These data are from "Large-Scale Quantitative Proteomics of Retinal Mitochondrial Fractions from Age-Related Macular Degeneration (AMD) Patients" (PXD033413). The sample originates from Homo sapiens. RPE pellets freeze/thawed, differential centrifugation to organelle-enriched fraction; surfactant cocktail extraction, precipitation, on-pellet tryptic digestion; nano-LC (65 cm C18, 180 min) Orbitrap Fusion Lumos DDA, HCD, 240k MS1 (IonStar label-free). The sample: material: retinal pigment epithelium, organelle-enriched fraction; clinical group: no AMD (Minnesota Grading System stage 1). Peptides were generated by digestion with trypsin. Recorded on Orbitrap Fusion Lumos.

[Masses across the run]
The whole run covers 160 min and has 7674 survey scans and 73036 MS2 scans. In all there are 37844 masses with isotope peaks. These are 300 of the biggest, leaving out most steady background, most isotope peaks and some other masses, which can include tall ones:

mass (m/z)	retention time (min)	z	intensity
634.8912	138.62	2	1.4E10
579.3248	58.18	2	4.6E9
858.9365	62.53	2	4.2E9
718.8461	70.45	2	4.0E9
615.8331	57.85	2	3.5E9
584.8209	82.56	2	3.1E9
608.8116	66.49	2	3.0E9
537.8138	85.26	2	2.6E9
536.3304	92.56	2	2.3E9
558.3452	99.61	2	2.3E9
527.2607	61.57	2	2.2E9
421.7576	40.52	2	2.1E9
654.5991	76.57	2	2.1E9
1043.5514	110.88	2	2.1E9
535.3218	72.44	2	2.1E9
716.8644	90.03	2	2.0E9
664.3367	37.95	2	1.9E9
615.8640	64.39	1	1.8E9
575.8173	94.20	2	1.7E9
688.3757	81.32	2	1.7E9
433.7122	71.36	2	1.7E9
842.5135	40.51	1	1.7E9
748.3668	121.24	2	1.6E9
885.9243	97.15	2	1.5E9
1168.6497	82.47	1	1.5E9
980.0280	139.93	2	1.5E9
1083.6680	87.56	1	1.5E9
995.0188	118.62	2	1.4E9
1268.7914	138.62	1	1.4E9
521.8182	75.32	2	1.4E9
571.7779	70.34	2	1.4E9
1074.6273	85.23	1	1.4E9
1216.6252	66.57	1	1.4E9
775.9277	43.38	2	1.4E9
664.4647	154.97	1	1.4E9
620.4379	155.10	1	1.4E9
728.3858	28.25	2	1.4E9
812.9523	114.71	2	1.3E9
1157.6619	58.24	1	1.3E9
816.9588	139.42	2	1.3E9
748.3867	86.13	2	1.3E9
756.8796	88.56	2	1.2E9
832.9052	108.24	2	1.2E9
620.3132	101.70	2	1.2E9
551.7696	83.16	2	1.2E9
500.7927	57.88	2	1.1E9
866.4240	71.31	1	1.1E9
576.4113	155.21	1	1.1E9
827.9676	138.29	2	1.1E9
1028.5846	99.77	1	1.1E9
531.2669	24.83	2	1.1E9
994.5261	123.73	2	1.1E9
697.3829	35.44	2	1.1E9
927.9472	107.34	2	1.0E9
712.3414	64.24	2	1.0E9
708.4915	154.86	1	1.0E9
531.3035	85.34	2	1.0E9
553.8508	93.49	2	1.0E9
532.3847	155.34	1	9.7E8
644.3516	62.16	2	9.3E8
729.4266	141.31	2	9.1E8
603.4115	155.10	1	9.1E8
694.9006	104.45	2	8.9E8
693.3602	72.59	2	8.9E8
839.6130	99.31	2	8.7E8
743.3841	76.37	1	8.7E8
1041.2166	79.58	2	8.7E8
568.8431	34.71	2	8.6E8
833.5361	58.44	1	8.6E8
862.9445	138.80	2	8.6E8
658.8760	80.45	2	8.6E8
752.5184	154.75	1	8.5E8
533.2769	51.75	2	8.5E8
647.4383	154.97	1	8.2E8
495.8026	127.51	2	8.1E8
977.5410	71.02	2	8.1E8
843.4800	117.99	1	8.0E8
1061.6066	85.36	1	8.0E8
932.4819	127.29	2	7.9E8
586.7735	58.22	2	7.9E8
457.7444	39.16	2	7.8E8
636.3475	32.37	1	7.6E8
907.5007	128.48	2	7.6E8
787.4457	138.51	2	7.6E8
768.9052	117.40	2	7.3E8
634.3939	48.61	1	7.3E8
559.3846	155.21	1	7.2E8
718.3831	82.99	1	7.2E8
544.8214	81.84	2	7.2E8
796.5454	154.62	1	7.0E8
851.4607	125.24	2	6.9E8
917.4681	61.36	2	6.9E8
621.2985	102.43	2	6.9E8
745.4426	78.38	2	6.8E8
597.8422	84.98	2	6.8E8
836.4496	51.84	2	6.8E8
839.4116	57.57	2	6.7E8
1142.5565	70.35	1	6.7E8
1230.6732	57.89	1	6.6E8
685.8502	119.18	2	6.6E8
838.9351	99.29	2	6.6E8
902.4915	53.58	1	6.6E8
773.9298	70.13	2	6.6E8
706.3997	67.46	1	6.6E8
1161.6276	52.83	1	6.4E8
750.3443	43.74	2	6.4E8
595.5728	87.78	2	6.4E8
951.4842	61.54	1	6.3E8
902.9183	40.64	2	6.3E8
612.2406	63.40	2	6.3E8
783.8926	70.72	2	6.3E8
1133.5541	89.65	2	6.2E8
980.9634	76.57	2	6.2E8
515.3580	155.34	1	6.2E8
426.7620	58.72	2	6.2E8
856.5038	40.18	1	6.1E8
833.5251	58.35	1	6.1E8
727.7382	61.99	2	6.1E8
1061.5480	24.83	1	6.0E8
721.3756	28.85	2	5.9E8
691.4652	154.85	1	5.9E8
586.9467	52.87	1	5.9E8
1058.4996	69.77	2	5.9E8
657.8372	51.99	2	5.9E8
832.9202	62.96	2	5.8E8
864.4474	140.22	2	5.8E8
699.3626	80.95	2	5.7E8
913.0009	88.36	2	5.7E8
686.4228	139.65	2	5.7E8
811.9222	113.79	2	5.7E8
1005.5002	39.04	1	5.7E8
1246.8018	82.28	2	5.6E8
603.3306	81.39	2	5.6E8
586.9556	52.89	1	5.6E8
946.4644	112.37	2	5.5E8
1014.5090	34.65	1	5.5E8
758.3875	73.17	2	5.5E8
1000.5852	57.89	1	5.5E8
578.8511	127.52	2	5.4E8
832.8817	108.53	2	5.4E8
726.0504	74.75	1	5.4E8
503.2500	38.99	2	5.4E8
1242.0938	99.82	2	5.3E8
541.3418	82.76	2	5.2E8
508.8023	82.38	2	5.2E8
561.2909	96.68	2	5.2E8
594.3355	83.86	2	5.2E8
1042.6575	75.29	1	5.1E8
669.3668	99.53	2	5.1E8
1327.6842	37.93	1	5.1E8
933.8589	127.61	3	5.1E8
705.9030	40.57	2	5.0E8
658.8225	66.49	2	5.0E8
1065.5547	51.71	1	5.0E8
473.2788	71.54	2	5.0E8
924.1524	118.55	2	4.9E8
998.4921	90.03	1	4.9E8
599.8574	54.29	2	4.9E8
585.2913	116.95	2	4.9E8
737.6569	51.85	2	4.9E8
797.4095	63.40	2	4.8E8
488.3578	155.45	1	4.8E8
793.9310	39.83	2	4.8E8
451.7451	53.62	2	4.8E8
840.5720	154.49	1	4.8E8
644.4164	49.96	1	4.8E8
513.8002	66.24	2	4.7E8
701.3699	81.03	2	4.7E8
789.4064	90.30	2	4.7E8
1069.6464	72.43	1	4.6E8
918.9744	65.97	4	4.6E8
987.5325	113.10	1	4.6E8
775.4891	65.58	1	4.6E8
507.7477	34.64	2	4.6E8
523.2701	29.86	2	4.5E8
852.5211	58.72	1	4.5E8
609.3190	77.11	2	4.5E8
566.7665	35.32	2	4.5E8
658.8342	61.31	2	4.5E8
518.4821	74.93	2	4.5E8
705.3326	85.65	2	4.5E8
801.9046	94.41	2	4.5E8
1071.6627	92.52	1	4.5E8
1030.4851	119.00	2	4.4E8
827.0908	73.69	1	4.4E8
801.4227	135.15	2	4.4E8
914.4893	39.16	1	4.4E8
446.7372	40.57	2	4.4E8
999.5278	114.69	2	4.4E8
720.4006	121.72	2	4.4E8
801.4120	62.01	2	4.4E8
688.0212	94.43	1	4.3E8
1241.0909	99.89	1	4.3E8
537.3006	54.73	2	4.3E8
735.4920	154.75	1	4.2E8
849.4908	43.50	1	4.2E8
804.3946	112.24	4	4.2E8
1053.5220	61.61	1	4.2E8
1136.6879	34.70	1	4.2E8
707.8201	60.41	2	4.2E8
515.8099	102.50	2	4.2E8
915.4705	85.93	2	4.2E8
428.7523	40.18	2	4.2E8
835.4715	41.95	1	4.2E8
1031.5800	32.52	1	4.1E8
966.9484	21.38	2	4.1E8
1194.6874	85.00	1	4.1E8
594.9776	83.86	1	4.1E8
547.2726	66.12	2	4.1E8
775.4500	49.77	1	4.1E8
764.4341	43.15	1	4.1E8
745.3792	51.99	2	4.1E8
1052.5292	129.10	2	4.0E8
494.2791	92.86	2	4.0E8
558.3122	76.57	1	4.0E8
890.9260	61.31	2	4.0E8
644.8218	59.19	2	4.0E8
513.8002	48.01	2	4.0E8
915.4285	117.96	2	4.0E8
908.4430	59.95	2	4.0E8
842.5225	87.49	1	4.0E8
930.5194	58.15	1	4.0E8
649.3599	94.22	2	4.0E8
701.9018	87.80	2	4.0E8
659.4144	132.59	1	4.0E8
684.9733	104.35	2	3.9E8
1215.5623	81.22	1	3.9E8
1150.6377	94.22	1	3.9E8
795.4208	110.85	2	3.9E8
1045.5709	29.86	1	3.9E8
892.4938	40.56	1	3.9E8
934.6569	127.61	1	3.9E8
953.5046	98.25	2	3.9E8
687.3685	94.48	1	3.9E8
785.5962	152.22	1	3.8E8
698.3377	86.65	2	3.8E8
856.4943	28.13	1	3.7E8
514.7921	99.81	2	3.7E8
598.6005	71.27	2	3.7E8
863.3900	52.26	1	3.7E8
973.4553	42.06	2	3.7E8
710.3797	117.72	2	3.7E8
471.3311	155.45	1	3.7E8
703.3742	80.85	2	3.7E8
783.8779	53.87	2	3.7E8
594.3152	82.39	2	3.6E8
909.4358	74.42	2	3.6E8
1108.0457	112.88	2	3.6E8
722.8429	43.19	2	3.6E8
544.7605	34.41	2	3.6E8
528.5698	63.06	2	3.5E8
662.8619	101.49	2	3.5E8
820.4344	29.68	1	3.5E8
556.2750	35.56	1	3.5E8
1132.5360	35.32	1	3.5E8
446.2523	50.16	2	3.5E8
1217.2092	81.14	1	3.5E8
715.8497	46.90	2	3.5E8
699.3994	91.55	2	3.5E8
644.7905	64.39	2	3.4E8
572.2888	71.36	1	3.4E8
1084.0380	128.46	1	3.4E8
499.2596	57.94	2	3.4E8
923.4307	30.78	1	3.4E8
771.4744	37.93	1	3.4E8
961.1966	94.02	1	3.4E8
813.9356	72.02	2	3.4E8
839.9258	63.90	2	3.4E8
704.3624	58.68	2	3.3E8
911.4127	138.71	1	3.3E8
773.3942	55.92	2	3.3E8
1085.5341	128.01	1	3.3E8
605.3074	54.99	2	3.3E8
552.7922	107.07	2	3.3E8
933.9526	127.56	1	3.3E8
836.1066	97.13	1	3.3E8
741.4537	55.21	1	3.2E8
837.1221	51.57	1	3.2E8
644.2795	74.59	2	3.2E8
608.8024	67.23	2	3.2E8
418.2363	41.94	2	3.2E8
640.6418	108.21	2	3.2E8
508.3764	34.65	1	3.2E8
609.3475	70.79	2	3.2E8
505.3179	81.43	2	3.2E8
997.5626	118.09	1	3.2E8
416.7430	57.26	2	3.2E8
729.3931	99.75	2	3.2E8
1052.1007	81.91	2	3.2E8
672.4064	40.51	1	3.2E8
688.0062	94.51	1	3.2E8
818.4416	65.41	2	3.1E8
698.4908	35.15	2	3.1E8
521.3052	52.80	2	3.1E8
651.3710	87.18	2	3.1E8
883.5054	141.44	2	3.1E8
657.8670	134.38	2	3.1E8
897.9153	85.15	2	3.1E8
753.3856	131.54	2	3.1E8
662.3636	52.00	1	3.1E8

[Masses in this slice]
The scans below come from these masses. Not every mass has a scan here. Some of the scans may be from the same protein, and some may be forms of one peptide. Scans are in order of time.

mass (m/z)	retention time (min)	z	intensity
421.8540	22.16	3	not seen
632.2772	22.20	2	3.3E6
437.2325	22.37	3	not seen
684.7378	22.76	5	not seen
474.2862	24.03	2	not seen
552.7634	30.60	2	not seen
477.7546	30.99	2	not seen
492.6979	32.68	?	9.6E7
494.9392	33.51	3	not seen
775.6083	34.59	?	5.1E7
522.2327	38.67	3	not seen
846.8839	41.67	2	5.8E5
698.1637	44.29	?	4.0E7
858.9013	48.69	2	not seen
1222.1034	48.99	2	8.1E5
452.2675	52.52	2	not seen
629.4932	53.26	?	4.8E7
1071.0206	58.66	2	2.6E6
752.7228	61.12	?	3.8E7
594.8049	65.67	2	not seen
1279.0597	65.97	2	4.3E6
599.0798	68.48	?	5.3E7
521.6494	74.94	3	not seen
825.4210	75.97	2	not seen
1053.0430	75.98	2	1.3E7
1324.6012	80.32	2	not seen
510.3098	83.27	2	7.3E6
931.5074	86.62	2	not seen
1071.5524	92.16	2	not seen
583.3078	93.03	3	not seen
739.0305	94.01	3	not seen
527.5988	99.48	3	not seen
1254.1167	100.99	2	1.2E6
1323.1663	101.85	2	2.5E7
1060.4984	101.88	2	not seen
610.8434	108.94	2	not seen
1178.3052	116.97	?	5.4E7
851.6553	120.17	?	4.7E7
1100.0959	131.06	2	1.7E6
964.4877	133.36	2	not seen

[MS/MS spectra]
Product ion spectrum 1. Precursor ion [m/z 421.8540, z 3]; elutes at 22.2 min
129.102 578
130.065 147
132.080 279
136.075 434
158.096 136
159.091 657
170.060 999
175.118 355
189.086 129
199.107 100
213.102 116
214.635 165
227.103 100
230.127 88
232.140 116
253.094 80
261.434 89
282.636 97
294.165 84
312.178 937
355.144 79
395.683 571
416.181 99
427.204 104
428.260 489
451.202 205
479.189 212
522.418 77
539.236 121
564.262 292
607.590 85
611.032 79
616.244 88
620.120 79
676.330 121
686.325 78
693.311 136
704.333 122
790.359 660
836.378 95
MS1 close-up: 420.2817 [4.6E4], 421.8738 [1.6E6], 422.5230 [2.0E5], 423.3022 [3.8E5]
Ions assigned:
y1 +R	175.118
y2 +H	312.178
y3 +D	427.204
y4 +H	564.262
y4++	282.636
y5 +E	693.311
y6 +P	790.359
y6++	395.683
y9++ +ASE	539.236
y2-H2O	294.165
y7-H2O++	451.202
a2	230.127
p-NH3+++	416.181
internal EP-CO	199.107
internal EP	227.103
internal HD	253.094
internal PEHD	479.189
internal PEHDH	616.244
Imm-W	159.091
Best match: WASEPEHDHR
Reliability: near certain
Protein: Cytochrome c1, heme protein, mitochondrial (CYC1, P08574)

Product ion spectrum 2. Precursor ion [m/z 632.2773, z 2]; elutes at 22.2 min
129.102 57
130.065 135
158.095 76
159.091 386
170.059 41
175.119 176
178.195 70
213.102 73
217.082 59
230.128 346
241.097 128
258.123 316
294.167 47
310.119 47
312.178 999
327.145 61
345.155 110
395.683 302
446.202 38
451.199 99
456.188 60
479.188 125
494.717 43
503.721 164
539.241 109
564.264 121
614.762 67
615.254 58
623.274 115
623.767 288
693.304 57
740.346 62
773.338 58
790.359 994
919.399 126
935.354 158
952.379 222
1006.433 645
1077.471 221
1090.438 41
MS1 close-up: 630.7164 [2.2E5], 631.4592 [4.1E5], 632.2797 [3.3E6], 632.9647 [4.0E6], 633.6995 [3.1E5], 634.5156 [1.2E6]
Same neutral mass as scan 1, in a different charge state and at about the same time. The peaks in common include that scan's y1, y2, y4, y5, y6, y6++ and y9++.
Ions assigned:
y1 +R	175.119
y2 +H	312.178
y4 +HD	564.264
y5 +E	693.304
y6 +P	790.359
y6++	395.683
y7 +E	919.399
y8 +S	1006.433
y8++	503.721
y9 +A	1077.471
y9++	539.241
b2 +WA	258.123
b3 +S	345.155
b8	952.379
y2-H2O	294.167
y6-NH3	773.338
y7-H2O++	451.199
y8-H2O++	494.717
b3-H2O	327.145
b4-H2O	456.188
a2	230.128
p-H2O++	623.274
p-NH3++	623.767
internal SE	217.082
internal PEHD	479.188
Imm-W	159.091
Best match: WASEPEHDHR
Reliability: near certain
Protein: Cytochrome c1, heme protein, mitochondrial (CYC1, P08574)

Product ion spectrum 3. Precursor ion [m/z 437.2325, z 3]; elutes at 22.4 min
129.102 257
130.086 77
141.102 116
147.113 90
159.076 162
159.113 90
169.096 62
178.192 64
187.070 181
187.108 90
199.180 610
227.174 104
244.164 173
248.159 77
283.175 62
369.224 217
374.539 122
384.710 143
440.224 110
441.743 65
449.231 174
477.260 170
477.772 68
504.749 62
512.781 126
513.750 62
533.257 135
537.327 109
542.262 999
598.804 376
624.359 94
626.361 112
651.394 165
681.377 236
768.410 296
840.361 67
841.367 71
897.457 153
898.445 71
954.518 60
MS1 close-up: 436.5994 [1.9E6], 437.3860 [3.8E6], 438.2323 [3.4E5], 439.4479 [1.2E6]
Ions assigned:
y1 +K	147.113
y2 +P	244.164
y4 +HR	537.327
y5 +S	624.359
y6 +G	681.377
y7 +S	768.410
y7++	384.710
y8 +E	897.457
y8++	449.231
y9++ +E	513.750
y10++ +G	542.262
y11++ +I	598.804
b2 +II	227.174
y1-H2O	129.102
y1-NH3	130.086
y8-H2O++	440.224
y9-H2O++	504.749
y10-H2O++	533.257
a2	199.180
internal GE-CO	159.076
internal GE	187.070
Best match: IIGEESGSHRPK
Reliability: near certain
Protein: Testis-expressed protein 2 (TEX2, Q8IWB9)

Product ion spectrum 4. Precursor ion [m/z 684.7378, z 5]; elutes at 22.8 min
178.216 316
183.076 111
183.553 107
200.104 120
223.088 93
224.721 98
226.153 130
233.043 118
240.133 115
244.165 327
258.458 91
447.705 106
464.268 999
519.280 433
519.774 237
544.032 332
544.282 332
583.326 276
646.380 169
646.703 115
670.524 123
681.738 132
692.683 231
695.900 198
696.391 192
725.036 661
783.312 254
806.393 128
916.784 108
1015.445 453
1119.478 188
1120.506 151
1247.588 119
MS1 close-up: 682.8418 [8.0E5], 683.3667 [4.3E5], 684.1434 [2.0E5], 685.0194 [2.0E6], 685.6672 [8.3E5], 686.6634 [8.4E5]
Ions assigned:
y9++	519.280
y10++ +K	583.326
y12++ +PK	695.900
y12+++	464.268
y19+++	692.683
y20+++ +P	725.036
b2 +AQ	200.104
b5 +TDK	544.282
b10	1119.478
b11 +K	1247.588
b19++	1015.445
b2-NH3	183.076
internal KP	226.153
Best match: AQTDKETSEEKPPAEGSEDPKKPPRPQEGTR
Reliability: very likely
Protein: Testis-expressed protein 2 (TEX2, Q8IWB9)

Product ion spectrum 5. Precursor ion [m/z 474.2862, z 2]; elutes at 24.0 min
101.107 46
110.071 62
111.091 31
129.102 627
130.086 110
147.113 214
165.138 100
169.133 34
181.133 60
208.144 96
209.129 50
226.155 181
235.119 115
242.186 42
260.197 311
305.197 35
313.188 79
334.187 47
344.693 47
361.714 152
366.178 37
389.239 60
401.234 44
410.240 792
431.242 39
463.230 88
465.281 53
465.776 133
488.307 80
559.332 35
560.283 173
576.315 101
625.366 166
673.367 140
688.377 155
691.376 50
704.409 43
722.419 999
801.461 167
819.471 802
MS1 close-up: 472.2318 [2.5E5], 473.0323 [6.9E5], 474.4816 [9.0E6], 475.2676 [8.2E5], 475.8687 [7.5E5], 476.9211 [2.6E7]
Ions assigned:
y1 +K	147.113
y2 +L	260.197
y3 +E	389.239
y4 +V	488.307
y5 +H	625.366
y5++	313.188
y6 +P	722.419
y6++	361.714
y7 +P	819.471
y7++	410.240
b2 +KP	226.155
b5 +PHV	559.332
b6 +E	688.377
b6++	344.693
b7 +L	801.461
b7++	401.234
y1-H2O	129.102
y1-NH3	130.086
y2-H2O	242.186
y6-H2O	704.409
b2-H2O	208.144
b2-NH3	209.129
b3-H2O	305.197
a1	101.107
p-H2O++	465.281
p-NH3++	465.776
internal PH	235.119
internal PHV	334.187
internal HVE	366.178
internal PPHV	431.242
internal PHVE	463.230
internal PPHVE	560.283
internal PHVEL	576.315
internal PPHVEL	673.367
Imm-H	110.071
Best match: KPPHVELK
Reliability: near certain
Protein: Testis-expressed protein 2 (TEX2, Q8IWB9)

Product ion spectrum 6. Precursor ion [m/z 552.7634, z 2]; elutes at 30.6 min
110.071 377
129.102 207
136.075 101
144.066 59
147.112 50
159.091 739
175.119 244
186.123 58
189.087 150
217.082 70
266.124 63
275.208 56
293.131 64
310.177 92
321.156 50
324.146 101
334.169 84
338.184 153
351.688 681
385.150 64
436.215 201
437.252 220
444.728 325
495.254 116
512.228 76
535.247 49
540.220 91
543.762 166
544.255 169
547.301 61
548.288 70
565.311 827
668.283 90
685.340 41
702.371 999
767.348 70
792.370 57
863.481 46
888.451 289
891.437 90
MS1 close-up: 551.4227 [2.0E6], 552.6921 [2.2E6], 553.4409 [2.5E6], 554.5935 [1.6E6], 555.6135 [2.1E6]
Ions assigned:
y1 +R	175.119
y2 +Y	338.184
y3 +V	437.252
y4 +Q	565.311
y5 +H	702.371
y5++	351.688
y6 +W	888.451
y6++	444.728
y7++ +T	495.254
b2 +DT	217.082
b4 +WH	540.220
b5 +Q	668.283
b6 +V	767.348
y2-NH3	321.156
y4-H2O	547.301
y4-NH3	548.288
y5-NH3	685.340
y6-NH3++	436.215
b3-H2O	385.150
a2	189.087
a4	512.228
p-H2O++	543.762
p-NH3++	544.255
internal HQ	266.124
internal WH	324.146
Imm-H	110.071
Imm-Y	136.075
Imm-W	159.091
Best match: DTWHQVYR
Reliability: near certain
Protein: Dynamin-like GTPase OPA1, mitochondrial (OPA1, O60313)

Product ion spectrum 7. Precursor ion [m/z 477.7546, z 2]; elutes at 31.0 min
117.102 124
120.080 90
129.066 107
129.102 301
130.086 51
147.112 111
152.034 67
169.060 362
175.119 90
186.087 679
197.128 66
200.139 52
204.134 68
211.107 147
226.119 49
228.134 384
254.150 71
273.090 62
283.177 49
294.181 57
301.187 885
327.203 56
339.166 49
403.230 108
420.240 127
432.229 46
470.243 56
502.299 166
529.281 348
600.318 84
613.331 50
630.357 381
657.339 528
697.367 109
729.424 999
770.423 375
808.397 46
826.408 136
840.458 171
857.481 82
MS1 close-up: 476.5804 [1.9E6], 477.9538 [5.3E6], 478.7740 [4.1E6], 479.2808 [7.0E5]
Ions assigned:
y1 +K	147.112
y2 +F	294.181
y7	697.367
y8 +E	826.408
b8	808.397
y1-H2O	129.102
y1-NH3	130.086
Imm-F	120.080
Best match: KEGAAGFFK
Reliability: very likely
Protein: Intermembrane lipid transfer protein VPS13C (VPS13C, Q709C8)
Probable second peptide in the scan: GQIGAPMPGK/2 at m/z 478.25, with b2 186.087, y2 204.134, y3 301.187, y4 432.229, y5 529.281, y6 600.318, y7 657.339, y8 770.423

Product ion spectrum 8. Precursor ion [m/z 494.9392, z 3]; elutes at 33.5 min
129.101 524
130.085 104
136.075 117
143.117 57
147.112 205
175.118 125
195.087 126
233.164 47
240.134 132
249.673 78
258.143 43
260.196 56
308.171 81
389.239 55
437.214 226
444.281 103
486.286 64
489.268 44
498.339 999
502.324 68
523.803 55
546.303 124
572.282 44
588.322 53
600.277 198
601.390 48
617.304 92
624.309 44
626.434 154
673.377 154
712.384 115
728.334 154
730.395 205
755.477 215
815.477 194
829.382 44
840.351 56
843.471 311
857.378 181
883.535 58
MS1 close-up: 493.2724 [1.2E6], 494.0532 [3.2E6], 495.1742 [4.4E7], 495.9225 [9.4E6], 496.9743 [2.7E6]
Ions assigned:
y1 +R	175.118
y4 +PLL	498.339
y4++	249.673
y5 +K	626.434
y6 +E	755.477
y7 +Q	883.535
y8++ +Y	523.803
y9++ +E	588.322
y11++ +GI	673.377
b2 +HG	195.087
b3 +I	308.171
b4 +E	437.214
b5 +Y	600.277
b6 +Q	728.334
b7 +E	857.378
b7-NH3	840.351
a5	572.282
a7	829.382
p-NH3+++	489.268
internal EK-H2O	240.134
internal EK	258.143
Imm-Y	136.075
Best match: HGIEYQEKPLLR
Reliability: near certain
Protein: Acyl-CoA 6-desaturase (FADS2, O95864)

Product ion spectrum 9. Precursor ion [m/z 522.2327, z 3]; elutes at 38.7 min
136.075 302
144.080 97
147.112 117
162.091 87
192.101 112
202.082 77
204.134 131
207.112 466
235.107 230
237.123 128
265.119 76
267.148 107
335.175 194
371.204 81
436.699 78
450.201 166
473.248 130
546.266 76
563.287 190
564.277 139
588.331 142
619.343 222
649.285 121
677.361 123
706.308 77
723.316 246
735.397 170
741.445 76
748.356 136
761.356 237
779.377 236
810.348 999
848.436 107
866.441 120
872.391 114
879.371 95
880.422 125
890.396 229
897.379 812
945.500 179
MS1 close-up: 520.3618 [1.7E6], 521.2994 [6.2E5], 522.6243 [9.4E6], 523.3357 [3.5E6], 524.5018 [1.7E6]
Ions assigned:
y1 +K	147.112
y2 +G	204.134
y5 +MRP	588.331
y6 +F	735.397
y7 +M	866.441
Best match: GPNEDGEMFMRPGK
Reliability: very likely
Protein: Cytochrome c1, heme protein, mitochondrial (CYC1, P08574)

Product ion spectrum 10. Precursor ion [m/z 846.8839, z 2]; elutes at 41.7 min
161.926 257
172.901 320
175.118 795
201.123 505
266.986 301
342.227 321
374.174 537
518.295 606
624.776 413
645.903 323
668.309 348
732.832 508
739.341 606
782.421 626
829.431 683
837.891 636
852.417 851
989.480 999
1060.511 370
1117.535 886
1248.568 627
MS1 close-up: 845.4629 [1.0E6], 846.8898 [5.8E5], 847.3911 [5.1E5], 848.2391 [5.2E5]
Ions assigned:
y1 +R	175.118
y6	739.341
y7 +L	852.417
y8 +H	989.480
y9 +A	1060.511
y10 +G	1117.535
y11 +M	1248.568
y12++ +S	668.309
y13++ +E	732.832
y3-NH3	374.174
a2	201.123
p-H2O++	837.891
Best match: EVESMGAHLNAYS[+27.9949]TR
Reliability: toss-up
Alternative assignments: EVESMGAHLNAYST[+27.9949]R, long shot
Too few site-determining ions to place the modification firmly.
Protein: Cytochrome b-c1 complex subunit 1, mitochondrial (UQCRC1, P31930)

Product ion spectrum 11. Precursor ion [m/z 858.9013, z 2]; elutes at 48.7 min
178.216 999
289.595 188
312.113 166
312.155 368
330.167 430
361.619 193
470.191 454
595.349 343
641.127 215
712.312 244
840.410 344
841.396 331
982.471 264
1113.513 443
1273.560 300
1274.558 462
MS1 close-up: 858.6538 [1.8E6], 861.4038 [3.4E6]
Ions assigned:
y5	595.349
y8 +EEE	982.471
y9 +M	1113.513
b3 +ISE	330.167
b3-H2O	312.155
Best match: ISEIC[+57.0215]MEEEPTHLK selected as M+1
Reliability: very likely
Protein: Phospholipid-transporting ATPase ABCA1 (ABCA1, O95477)

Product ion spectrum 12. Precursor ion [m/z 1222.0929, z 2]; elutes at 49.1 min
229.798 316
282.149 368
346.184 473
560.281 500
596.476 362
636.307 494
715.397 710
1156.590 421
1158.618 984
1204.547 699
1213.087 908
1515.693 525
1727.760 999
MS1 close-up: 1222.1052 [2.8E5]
Ions assigned:
y5	636.307
y12	1515.693
y14 +PD	1727.760
b7	715.397
p-NH3++	1213.087
Best match: KVDVSSVPDHLKEQEDWTDSK selected as M+1
Reliability: toss-up
Protein: Intermembrane lipid transfer protein VPS13C (VPS13C, Q709C8), if the peptide is right

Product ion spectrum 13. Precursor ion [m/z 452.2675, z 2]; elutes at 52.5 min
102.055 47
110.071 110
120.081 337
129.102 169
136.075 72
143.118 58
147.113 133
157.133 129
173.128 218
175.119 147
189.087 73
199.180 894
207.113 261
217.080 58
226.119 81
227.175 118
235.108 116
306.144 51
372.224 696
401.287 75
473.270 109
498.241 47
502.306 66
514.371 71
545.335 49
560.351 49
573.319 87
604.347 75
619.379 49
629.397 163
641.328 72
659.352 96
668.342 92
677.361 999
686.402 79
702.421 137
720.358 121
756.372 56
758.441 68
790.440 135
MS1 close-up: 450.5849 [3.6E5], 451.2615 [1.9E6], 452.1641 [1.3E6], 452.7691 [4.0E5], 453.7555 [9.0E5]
Ions assigned:
y1 +K	147.113
y4 +PGA	372.224
y5 +T	473.270
y7 +GF	677.361
y8 +I	790.440
b2 +LI	227.175
y1-H2O	129.102
y7-H2O	659.352
a2	199.180
internal PGA	226.119
internal GFT	306.144
Imm-F	120.081
Best match: LIGFTPGAK
Reliability: near certain
Protein: Transmembrane protein 94 (TMEM94, Q12767)

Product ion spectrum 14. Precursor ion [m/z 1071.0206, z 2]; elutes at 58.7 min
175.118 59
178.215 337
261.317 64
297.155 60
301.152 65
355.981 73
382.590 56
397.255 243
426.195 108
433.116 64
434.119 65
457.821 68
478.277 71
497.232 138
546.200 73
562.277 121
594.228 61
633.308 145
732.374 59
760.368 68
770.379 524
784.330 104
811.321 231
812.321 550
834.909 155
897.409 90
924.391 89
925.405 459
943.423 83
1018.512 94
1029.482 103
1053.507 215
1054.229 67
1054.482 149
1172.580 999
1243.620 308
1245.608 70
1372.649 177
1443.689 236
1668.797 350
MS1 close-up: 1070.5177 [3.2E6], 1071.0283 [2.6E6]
Ions assigned:
y1 +R	175.118
y5	562.277
y6 +A	633.308
y7 +V	732.374
y10 +SAQ	1018.512
y12 +PG	1172.580
y13 +A	1243.620
y14 +E	1372.649
y15 +A	1443.689
y18 +PGA	1668.797
y18++	834.909
internal PGAA	297.155
internal PGAAE	426.195
internal PGAAEA	497.232
Best match: SLAGGSPGAAEAPGSAQVAGLC[+57.0215]GR
Reliability: very likely
Protein: Amyloid beta precursor like protein 1 (APLP1, P51693)

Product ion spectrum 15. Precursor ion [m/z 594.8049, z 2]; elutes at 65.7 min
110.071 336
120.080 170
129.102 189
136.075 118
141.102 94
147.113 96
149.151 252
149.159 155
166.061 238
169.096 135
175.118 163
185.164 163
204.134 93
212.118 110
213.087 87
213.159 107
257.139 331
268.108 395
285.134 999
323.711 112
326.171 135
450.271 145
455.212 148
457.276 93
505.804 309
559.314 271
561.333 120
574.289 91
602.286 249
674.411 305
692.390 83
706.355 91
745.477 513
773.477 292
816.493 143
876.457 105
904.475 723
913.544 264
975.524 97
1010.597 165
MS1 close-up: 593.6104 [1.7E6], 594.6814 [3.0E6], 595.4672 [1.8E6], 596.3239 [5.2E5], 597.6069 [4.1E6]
Ions assigned:
y1 +K	147.113
y2 +G	204.134
y4 +FV	450.271
y6 +LE	692.390
y8 +PD	904.475
b2 +FH	285.134
y1-H2O	129.102
a2	257.139
internal PDL	326.171
internal PDLE	455.212
Imm-H	110.071
Imm-F	120.080
Best match: FHPDLEFVGK
Reliability: near certain
Protein: Acyl-CoA 6-desaturase (FADS2, O95864)

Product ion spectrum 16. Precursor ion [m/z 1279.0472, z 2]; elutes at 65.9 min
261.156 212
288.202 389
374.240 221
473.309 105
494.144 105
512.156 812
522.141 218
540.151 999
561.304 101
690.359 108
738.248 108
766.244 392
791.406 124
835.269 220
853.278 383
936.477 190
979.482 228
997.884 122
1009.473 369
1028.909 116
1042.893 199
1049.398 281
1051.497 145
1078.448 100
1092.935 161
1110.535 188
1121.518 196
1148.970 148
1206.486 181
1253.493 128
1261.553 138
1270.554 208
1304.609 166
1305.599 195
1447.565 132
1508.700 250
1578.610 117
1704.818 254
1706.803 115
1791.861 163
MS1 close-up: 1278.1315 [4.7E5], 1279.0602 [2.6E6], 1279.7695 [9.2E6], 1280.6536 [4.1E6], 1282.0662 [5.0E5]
Ions assigned:
y2 +NK	261.156
y3 +L	374.240
y4 +V	473.309
y6 +GC[+57.0215]	690.359
y7 +T	791.406
y9 +ST	979.482
y10 +M	1110.535
y12 +GH	1304.609
y14 +GF	1508.700
y16 +PV	1704.818
y17 +S	1791.861
y19++ +PE	1009.473
y21++ +SH	1121.518
b5	540.151
b7 +PE	766.244
b8 +S	853.278
b10 +PV	1049.398
b12 +GF	1253.493
b14 +GH	1447.565
b15 +M	1578.610
b20++	1042.893
b22++ +VL	1148.970
b5-H2O	522.141
b8-H2O	835.269
a5	512.156
a7	738.248
Best match: C[+39.9949]GDSHPESPVGFGHMSTTGC[+57.0215]VLNK
Reliability: likely
Protein: Choline/ethanolaminephosphotransferase 1 (CEPT1, Q9Y6K0), if the peptide is right

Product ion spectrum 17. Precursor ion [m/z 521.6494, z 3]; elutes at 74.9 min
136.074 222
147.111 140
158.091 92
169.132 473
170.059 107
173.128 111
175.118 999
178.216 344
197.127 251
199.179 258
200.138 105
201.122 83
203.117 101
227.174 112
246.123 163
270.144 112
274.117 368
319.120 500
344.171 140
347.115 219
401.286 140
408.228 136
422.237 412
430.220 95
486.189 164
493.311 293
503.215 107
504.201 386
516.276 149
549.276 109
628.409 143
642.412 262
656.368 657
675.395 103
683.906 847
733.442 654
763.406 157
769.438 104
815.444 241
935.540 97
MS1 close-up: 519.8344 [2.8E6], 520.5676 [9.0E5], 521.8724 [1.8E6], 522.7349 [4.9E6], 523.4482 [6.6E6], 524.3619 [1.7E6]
Ions assigned:
y1 +R	175.118
y3 +LL	401.286
y5 +NL	628.409
y12++	683.906
y13++ +V	733.442
b2 +PV	197.127
y1-NH3	158.091
y12-NH3++	675.395
b10-H2O++	516.276
a2	169.132
Best match: PVVRPLGSENLLLR
Reliability: very likely
Protein: Phospholipid-transporting ATPase IH (ATP11A, P98196)

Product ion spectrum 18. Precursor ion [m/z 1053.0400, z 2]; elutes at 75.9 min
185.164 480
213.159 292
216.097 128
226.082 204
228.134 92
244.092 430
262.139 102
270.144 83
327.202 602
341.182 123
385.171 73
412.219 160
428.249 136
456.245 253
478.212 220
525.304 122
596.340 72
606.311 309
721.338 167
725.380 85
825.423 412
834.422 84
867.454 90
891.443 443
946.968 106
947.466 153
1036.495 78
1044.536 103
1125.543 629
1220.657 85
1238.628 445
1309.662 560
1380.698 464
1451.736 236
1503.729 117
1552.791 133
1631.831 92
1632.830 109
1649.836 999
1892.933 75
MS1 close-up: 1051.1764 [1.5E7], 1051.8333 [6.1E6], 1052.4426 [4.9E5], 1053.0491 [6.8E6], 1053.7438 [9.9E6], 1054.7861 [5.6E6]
Ions assigned:
y2 +DK	262.139
y4 +SE	478.212
y5 +K	606.311
y6 +D	721.338
y7 +L	834.422
y8 +G	891.443
y10 +AY	1125.543
y11 +L	1238.628
y12 +A	1309.662
y13 +A	1380.698
y14 +A	1451.736
y15 +T	1552.791
y16 +P	1649.836
y16++	825.423
y18 +NE	1892.933
y18++	946.968
b2 +VI	213.159
b3 +N	327.202
b4 +E	456.245
b7 +PTA	725.380
b9 +AA	867.454
y9-H2O	1036.495
y16-H2O	1631.831
y16-NH3	1632.830
a2	185.164
a4	428.249
p-NH3++	1044.536
internal NE-CO	216.097
internal NE-H2O	226.082
internal IN	228.134
internal NE	244.092
internal PTA	270.144
internal PTAA	341.182
internal PTAAA	412.219
internal PTAAAL	525.304
y18++ isotope	947.466
Best match: VINEPTAAALAYGLDKSEDK
Reliability: near certain
Protein: Stress-70 protein, mitochondrial (HSPA9, P38646)

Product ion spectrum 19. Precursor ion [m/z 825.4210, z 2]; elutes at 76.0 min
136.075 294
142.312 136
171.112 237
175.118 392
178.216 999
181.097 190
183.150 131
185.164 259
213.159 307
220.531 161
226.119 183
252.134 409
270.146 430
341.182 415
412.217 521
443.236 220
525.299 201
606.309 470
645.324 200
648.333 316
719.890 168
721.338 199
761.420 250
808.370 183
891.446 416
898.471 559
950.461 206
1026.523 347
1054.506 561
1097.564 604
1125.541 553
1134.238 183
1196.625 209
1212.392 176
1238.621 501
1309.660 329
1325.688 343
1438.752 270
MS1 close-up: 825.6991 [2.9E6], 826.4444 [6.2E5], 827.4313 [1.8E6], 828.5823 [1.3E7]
Compared with scan 18, the neutral mass is about 455.24 Da lighter. Recurring here: scan 18's y5, y6, y8, y10, y11 and y12. Moved by the same mass: scan 18's b7 to 270.146 (b3 here), b9 to 412.217 (b5 here).
Ions assigned:
y5	606.309
y6 +D	721.338
y8 +GL	891.446
y9 +Y	1054.506
y10 +A	1125.541
y11 +L	1238.621
y12 +A	1309.660
b3 +PTA	270.146
b4 +A	341.182
b5 +A	412.217
b6 +L	525.299
b2-H2O	181.097
b3-H2O	252.134
b11-H2O	1026.523
a2	171.112
Imm-Y	136.075
Best match: PTAAALAYGLDKSEDK
Reliability: near certain
Protein: Stress-70 protein, mitochondrial (HSPA9, P38646)

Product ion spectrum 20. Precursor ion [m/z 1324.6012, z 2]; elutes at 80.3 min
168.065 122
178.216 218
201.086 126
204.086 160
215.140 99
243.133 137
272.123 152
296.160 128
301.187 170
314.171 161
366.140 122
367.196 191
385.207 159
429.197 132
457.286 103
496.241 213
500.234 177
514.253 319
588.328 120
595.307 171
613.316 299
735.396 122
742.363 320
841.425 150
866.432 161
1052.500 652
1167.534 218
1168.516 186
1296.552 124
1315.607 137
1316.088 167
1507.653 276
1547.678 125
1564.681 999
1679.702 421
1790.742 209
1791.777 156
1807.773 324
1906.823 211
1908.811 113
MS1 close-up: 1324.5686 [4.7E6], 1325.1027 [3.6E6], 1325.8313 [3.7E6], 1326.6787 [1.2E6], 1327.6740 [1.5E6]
Compared with scan 9, this peptide measures about 1083.51 Da heavier. Shared peaks include scan 9's y5, y6 and y7.
Ions assigned:
y3 +PGK	301.187
y4 +R	457.286
y5 +M	588.328
y6 +F	735.396
y7 +M	866.432
y9 +GE	1052.500
y10 +D	1167.534
y11 +E	1296.552
y13 +PN	1507.653
y14 +G	1564.681
y15 +D	1679.702
y16 +Q	1807.773
y17 +V	1906.823
b2 +EL	243.133
b3 +A	314.171
b4 +A	385.207
b5 +E	514.253
b6 +V	613.316
b7 +E	742.363
b8 +V	841.425
y14-NH3	1547.678
y16-NH3	1790.742
b3-H2O	296.160
b4-H2O	367.196
b5-H2O	496.241
b6-H2O	595.307
a2	215.140
p-H2O++	1315.607
p-NH3++	1316.088
internal AE	201.086
internal AAE	272.123
internal AEVE	429.197
Best match: ELAAEVEVQDGPNEDGEMFMRPGK
Reliability: near certain
Protein: Cytochrome c1, heme protein, mitochondrial (CYC1, P08574)

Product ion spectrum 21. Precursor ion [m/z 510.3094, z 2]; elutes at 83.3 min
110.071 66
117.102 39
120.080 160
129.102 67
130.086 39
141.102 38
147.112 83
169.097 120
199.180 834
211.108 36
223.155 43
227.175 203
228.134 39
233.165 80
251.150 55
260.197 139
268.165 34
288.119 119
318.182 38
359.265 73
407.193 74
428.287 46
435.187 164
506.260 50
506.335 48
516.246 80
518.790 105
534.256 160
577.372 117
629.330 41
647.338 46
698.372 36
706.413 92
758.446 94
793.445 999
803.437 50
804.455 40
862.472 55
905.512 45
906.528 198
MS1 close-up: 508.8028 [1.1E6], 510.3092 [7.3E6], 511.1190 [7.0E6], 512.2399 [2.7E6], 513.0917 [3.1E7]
Ions assigned:
y1 +K	147.112
y2 +I	260.197
y3 +V	359.265
y4 +F	506.335
y5 +A	577.372
y6 +E	706.413
y7 +S	793.445
y8 +L	906.528
b2 +LL	227.175
y1-H2O	129.102
y1-NH3	130.086
a2	199.180
internal SEA	288.119
internal AFV	318.182
internal SEAF	435.187
Imm-F	120.080
Best match: LLSEAFVIK
Reliability: near certain
Protein: Tetratricopeptide repeat protein 7A (TTC7A, Q9ULT0)

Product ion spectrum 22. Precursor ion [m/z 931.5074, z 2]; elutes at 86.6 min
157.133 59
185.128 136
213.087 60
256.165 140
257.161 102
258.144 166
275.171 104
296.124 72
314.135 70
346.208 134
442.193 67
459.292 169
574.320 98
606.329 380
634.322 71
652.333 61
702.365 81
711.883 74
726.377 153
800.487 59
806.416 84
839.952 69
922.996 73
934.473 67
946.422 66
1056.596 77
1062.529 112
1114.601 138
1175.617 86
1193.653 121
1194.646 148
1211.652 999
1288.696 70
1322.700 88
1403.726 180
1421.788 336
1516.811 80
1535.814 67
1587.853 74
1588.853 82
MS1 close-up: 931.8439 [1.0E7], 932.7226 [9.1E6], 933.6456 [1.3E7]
Ions assigned:
y2 +QK	275.171
y3 +A	346.208
y4 +L	459.292
y5 +D	574.320
y7 +LL	800.487
y9 +QQ	1056.596
y10 +H	1193.653
y11 +E	1322.700
y12 +V	1421.788
y14 +GG	1535.814
b2 +LA	185.128
b3 +A	256.165
b9	806.416
b10 +Q	934.473
b11 +Q	1062.529
b12 +L	1175.617
b13 +L	1288.696
b14 +D	1403.726
b14++	702.365
b15 +L	1516.811
b16 +A	1587.853
y2-H2O	257.161
y2-NH3	258.144
y15-H2O	1588.853
a2	157.133
p-NH3++	922.996
y10 isotope	1194.646
Best match: LAAAGGVEHQQLLDLAQK
Reliability: near certain
Protein: Cytochrome b-c1 complex subunit 1, mitochondrial (UQCRC1, P31930)

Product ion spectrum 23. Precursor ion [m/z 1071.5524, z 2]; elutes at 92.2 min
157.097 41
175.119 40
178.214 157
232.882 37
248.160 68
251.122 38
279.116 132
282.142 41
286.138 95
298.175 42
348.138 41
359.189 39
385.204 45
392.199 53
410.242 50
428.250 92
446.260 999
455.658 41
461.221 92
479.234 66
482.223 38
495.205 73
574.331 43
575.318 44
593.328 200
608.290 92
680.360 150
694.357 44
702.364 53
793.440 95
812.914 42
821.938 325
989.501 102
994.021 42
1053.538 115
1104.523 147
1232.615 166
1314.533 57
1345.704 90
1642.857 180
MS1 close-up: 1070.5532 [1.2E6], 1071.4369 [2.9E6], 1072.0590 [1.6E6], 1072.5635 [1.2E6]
Ions assigned:
y1 +R	175.119
y5	702.364
y7 +TW	989.501
y8 +D	1104.523
y9 +K	1232.615
y10 +I	1345.704
y13 +PSL	1642.857
y13++	821.938
b2 +GV	157.097
b3 +E	286.138
b4 +V	385.204
y9-NH3++	608.290
b5-H2O	482.223
internal PSL	298.175
Best match: GVEVDPSLIKDTWHQVYR
Reliability: near certain
Protein: Dynamin-like GTPase OPA1, mitochondrial (OPA1, O60313)

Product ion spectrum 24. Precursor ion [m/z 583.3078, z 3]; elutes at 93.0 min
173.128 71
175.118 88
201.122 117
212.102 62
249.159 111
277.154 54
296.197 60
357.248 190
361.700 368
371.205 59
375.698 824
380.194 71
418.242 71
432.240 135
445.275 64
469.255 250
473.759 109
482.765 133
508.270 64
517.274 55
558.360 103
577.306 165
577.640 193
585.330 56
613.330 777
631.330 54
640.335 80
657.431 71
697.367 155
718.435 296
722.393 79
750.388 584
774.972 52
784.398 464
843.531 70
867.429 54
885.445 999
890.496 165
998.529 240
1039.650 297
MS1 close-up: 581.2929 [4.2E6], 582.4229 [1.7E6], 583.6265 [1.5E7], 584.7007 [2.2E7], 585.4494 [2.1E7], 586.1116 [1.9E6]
Ions assigned:
y1 +R	175.118
y3 +FF	469.255
y5 +LD	697.367
y6 +S	784.398
y7 +T	885.445
y8 +L	998.529
b3 +VRD	371.205
b5 +IE	613.330
b6 +H	750.388
b6++	375.698
b7++ +L	432.240
b8++ +T	482.765
b11++ +SLD	640.335
y7-H2O	867.429
b8-H2O++	473.759
b9-H2O++	517.274
b11-H2O++	631.330
a6	722.393
p-H2O+++	577.306
internal SL-CO	173.128
internal SL	201.122
internal IEH	380.194
p-H2O+++ isotope	577.640
Best match: VRDIEHLTSLDFFR
Reliability: near certain
Protein: Autotaxin (ENPP2, Q13822)

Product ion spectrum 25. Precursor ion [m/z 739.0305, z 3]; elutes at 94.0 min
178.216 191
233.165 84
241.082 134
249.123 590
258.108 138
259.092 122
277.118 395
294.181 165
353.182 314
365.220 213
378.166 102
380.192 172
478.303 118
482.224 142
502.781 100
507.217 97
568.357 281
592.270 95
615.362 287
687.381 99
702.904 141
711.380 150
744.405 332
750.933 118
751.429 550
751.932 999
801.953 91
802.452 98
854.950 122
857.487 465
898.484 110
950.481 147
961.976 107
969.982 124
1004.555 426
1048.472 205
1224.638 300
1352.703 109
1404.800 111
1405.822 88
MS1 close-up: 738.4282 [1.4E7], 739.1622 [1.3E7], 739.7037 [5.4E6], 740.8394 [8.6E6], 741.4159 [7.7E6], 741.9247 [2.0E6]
Ions assigned:
y2 +FK	294.181
y3 +A	365.220
y4 +L	478.303
y5 +H	615.362
y6 +E	744.405
y7 +L	857.487
y8 +F	1004.555
y8++	502.781
y10 +GY	1224.638
y12 +GA	1352.703
y15++ +KNN	854.950
y17++ +TE	969.982
b2 +FE	277.118
b3 +T	378.166
b10	1048.472
a2	249.123
internal LEH	380.192
Best match: FETEKNNGAGYFLEHLAFK
Reliability: near certain
Protein: Cytochrome b-c1 complex subunit 1, mitochondrial (UQCRC1, P31930)

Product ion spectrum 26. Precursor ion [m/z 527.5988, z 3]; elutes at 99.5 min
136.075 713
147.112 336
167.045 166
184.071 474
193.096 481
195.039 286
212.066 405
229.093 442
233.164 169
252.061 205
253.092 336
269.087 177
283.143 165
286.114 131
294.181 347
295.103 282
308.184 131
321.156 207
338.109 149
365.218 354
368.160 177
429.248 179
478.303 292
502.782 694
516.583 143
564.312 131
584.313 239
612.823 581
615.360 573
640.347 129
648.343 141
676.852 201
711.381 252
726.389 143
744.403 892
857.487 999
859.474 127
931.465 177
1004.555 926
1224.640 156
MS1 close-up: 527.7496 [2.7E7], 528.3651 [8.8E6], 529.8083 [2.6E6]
Relative to scan 25, the neutral mass is about 634.30 Da lighter. Recurring here: that scan's y3, y4, y5, y6, y7, y8, y8++ and y10.
Ions assigned:
y1 +K	147.112
y2 +F	294.181
y3 +A	365.218
y4 +L	478.303
y5 +H	615.360
y5++	308.184
y6 +E	744.403
y7 +L	857.487
y7++	429.248
y8 +F	1004.555
y8++	502.782
y9++ +Y	584.313
y10 +G	1224.640
y10++	612.823
y11++ +A	648.343
y12++ +G	676.852
b2 +NN	229.093
b3 +G	286.114
y6-H2O	726.389
b2-NH3	212.066
b3-NH3	269.087
internal GYF	368.160
Imm-Y	136.075
Best match: NNGAGYFLEHLAFK
Reliability: near certain
Protein: Cytochrome b-c1 complex subunit 1, mitochondrial (UQCRC1, P31930)

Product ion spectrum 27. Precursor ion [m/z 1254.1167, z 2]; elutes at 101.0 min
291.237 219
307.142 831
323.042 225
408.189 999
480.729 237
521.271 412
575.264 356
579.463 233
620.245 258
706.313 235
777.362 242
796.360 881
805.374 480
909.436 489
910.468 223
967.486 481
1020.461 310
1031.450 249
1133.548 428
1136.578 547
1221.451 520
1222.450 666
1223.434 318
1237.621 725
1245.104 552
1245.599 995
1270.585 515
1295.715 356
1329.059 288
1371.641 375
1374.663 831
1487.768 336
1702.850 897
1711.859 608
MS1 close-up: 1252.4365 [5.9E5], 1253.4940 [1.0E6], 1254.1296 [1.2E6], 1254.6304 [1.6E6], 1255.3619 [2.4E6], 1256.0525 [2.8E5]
Ions assigned:
y2 +C[+57.0215]K	307.142
y3 +T	408.189
y4 +L	521.271
y7 +GSM	796.360
y8 +L	909.436
y10 +NL	1136.578
y11 +T	1237.621
y12 +H	1374.663
y13 +L	1487.768
y15 +SQ	1702.850
b5	575.264
b6 +M	706.313
b7 +V	805.374
b9 +SQ	1020.461
b10 +L	1133.548
b11 +H	1270.585
b12 +T	1371.641
b15 +NLL	1711.859
p-H2O++	1245.104
p-NH3++	1245.599
Best match: TKTEDMVSQLHTNLLGSMLTC[+57.0215]K
Reliability: near certain
Protein: 3-oxoacyl-[acyl-carrier-protein] reductase (CBR4, Q8N4T8)

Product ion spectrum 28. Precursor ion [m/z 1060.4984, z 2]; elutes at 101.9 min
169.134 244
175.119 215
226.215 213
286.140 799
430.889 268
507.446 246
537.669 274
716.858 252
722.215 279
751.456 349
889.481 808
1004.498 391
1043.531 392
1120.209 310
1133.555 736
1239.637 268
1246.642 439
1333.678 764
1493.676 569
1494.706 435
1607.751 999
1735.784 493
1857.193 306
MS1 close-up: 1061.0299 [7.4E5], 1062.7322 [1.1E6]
Ions assigned:
y1 +R	175.119
y7	889.481
y8 +D	1004.498
y9 +E	1133.555
y10 +L	1246.642
y11 +S	1333.678
y12 +C[+57.0215]	1493.676
y13 +N	1607.751
y14 +Q	1735.784
b3 +GDI	286.140
Best match: GDIVQNC[+57.0215]SLEDSQIEKER
Reliability: near certain
Protein: Cytochrome b-c1 complex subunit 1, mitochondrial (UQCRC1, P31930)

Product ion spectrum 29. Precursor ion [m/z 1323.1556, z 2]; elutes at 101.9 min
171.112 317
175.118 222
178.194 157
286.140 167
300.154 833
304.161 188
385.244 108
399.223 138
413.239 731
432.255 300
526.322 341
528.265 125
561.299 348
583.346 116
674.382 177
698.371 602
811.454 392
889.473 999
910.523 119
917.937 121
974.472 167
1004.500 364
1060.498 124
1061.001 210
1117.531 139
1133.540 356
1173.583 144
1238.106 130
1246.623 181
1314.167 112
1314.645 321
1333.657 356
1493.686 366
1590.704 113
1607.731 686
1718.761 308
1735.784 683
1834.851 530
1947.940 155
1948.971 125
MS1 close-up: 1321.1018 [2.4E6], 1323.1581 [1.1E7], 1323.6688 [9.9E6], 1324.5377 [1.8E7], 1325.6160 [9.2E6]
Compared with scan 28, the neutral mass is about 525.31 Da heavier. The peaks in common include that scan's y7, y8, y9, y10, y11, y12, y13 and y14. Moved by the same mass: that scan's b3 to 811.454 (b8 here).
Ions assigned:
y1 +R	175.118
y2 +E	304.161
y3 +K	432.255
y4 +E	561.299
y5 +I	674.382
y7 +SQ	889.473
y8 +D	1004.500
y9 +E	1133.540
y10 +L	1246.623
y11 +S	1333.657
y12 +C[+57.0215]	1493.686
y13 +N	1607.731
y14 +Q	1735.784
y15 +V	1834.851
y15++	917.937
y16 +I	1947.940
y16++	974.472
y18++ +GD	1060.498
y20++ +LL	1173.583
y21++ +E	1238.106
b2 +AV	171.112
b3 +E	300.154
b4 +L	413.239
b5 +L	526.322
b6 +G	583.346
b7 +D	698.371
b8 +I	811.454
b9 +V	910.523
y13-NH3	1590.704
y14-NH3	1718.761
a4	385.244
p-NH3++	1314.645
internal LGD	286.140
internal LLGD	399.223
y18++ isotope	1061.001
Best match: AVELLGDIVQNC[+57.0215]SLEDSQIEKER
Reliability: near certain
Protein: Cytochrome b-c1 complex subunit 1, mitochondrial (UQCRC1, P31930)

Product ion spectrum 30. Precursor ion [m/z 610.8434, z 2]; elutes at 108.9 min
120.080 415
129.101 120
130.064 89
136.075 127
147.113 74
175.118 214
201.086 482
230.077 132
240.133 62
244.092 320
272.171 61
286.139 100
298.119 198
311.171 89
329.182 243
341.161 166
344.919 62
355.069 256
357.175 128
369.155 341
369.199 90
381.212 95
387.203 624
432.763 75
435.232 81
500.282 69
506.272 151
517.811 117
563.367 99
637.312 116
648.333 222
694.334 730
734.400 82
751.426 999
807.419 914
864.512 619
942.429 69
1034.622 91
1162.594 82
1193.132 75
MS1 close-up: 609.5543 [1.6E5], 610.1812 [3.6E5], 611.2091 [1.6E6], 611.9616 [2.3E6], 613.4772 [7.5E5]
Ions assigned:
y1 +R	175.118
y4 +FLK	563.367
y6 +GM	751.426
y7 +L	864.512
y7++	432.763
y9 +GL	1034.622
y9++	517.811
b3 +ADG	244.092
b4 +L	357.175
y6-NH3	734.400
a4	329.182
internal DGL	286.139
Imm-F	120.080
Best match: ADGLLGMFLKR
Reliability: near certain
Protein: ER membrane protein complex subunit 1 (EMC1, Q8N766)

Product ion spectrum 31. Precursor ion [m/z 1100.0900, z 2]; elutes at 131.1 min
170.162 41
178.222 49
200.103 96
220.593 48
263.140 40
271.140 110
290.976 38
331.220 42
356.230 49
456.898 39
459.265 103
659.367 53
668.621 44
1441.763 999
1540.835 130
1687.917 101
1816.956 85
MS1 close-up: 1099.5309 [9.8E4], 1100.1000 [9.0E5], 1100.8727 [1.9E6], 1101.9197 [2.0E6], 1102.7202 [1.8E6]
Ions assigned:
y4	459.265
y13	1441.763
y14 +V	1540.835
b2 +AQ	200.103
b3 +A	271.140
Best match: AQALQFVPETQVSLLDNGLR
Reliability: very likely
Protein: Cytochrome b-c1 complex subunit 1, mitochondrial (UQCRC1, P31930)

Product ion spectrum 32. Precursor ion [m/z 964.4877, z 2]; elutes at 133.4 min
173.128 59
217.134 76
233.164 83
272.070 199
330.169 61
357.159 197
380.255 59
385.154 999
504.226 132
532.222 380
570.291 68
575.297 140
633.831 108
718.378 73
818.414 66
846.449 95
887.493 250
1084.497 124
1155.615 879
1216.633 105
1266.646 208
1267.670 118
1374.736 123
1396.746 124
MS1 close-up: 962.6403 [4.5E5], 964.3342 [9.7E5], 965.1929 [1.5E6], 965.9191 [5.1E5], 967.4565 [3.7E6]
Ions assigned:
y4	575.297
y10	1155.615
y12 +IQ	1396.746
b2 +C[+57.0215]Q[-17.0265]	272.070
b3 +L	385.154
b4 +F	532.222
y11-NH3	1266.646
y11-NH3++	633.831
a3	357.159
a4	504.226
Best match: C[+57.0215]Q[-17.0265]LFIQPAGILEHQYK
Reliability: toss-up
Protein: Intermembrane lipid transfer protein VPS13C (VPS13C, Q709C8), if the peptide is right

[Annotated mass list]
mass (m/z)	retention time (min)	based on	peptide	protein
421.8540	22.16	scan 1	WASEPEHDHR	CYC1
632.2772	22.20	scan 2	WASEPEHDHR	CYC1
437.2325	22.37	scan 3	IIGEESGSHRPK	TEX2
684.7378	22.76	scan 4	AQTDKETSEEKPPAEGSEDPKKPPRPQEGTR	TEX2
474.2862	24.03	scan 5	KPPHVELK	TEX2
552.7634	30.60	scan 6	DTWHQVYR	OPA1
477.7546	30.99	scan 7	KEGAAGFFK	VPS13C
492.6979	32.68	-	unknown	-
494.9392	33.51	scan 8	HGIEYQEKPLLR	FADS2
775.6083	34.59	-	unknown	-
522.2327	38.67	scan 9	GPNEDGEMFMRPGK	CYC1
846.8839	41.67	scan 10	EVESMGAHLNAYS[+27.9949]TR (site uncertain)	UQCRC1
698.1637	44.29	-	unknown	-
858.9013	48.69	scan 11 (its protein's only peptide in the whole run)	ISEIC[+57.0215]MEEEPTHLK selected as M+1	ABCA1 (rests on one peptide)
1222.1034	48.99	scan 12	KVDVSSVPDHLKEQEDWTDSK selected as M+1 (uncertain)	VPS13C, if the peptide is right
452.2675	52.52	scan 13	LIGFTPGAK	TMEM94
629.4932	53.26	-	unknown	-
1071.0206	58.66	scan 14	SLAGGSPGAAEAPGSAQVAGLC[+57.0215]GR	APLP1
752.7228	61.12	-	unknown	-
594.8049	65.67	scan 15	FHPDLEFVGK	FADS2
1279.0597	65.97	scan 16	C[+39.9949]GDSHPESPVGFGHMSTTGC[+57.0215]VLNK (uncertain)	CEPT1, if the peptide is right
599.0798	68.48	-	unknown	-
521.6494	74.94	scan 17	PVVRPLGSENLLLR	ATP11A
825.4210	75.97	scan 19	PTAAALAYGLDKSEDK	HSPA9
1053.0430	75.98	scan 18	VINEPTAAALAYGLDKSEDK	HSPA9
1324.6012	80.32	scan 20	ELAAEVEVQDGPNEDGEMFMRPGK	CYC1
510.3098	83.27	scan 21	LLSEAFVIK	TTC7A
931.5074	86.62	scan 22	LAAAGGVEHQQLLDLAQK	UQCRC1
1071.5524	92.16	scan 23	GVEVDPSLIKDTWHQVYR	OPA1
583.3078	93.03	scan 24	VRDIEHLTSLDFFR	ENPP2
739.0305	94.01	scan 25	FETEKNNGAGYFLEHLAFK	UQCRC1
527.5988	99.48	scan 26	NNGAGYFLEHLAFK	UQCRC1
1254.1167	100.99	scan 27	TKTEDMVSQLHTNLLGSMLTC[+57.0215]K	CBR4
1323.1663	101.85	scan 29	AVELLGDIVQNC[+57.0215]SLEDSQIEKER	UQCRC1
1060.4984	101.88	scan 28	GDIVQNC[+57.0215]SLEDSQIEKER	UQCRC1
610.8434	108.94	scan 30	ADGLLGMFLKR	EMC1
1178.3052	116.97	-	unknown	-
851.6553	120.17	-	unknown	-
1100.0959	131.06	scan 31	AQALQFVPETQVSLLDNGLR	UQCRC1
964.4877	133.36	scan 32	C[+57.0215]Q[-17.0265]LFIQPAGILEHQYK (only a guess)	VPS13C, if the peptide is right

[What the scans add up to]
- Scans 1, 2, 9 and 20: 3 peptides of Cytochrome c1, heme protein, mitochondrial (CYC1, P08574). These scans cover residues 147-170 and 276-285 of its 325 residues.
- Scans 3, 4 and 5: 3 peptides of Testis-expressed protein 2 (TEX2, Q8IWB9). These scans cover residues 308-319, 649-679 and 1052-1059 of its 1127 residues.
- Scans 6 and 23: 2 peptides of Dynamin-like GTPase OPA1, mitochondrial (OPA1, O60313). These scans cover residues 825-842 of its 960 residues.
- Scans 8 and 15: 2 peptides of Acyl-CoA 6-desaturase (FADS2, O95864). These scans cover residues 75-84 and 410-421 of its 444 residues.
- Scans 10, 22, 25, 26, 28, 29 and 31: 7 peptides of Cytochrome b-c1 complex subunit 1, mitochondrial (UQCRC1, P31930). These scans cover residues 39-58, 81-99, 112-126, 143-165 and 231-248 of its 480 residues.
- Scans 18 and 19: 2 peptides of Stress-70 protein, mitochondrial (HSPA9, P38646). These scans cover residues 219-238 of its 679 residues.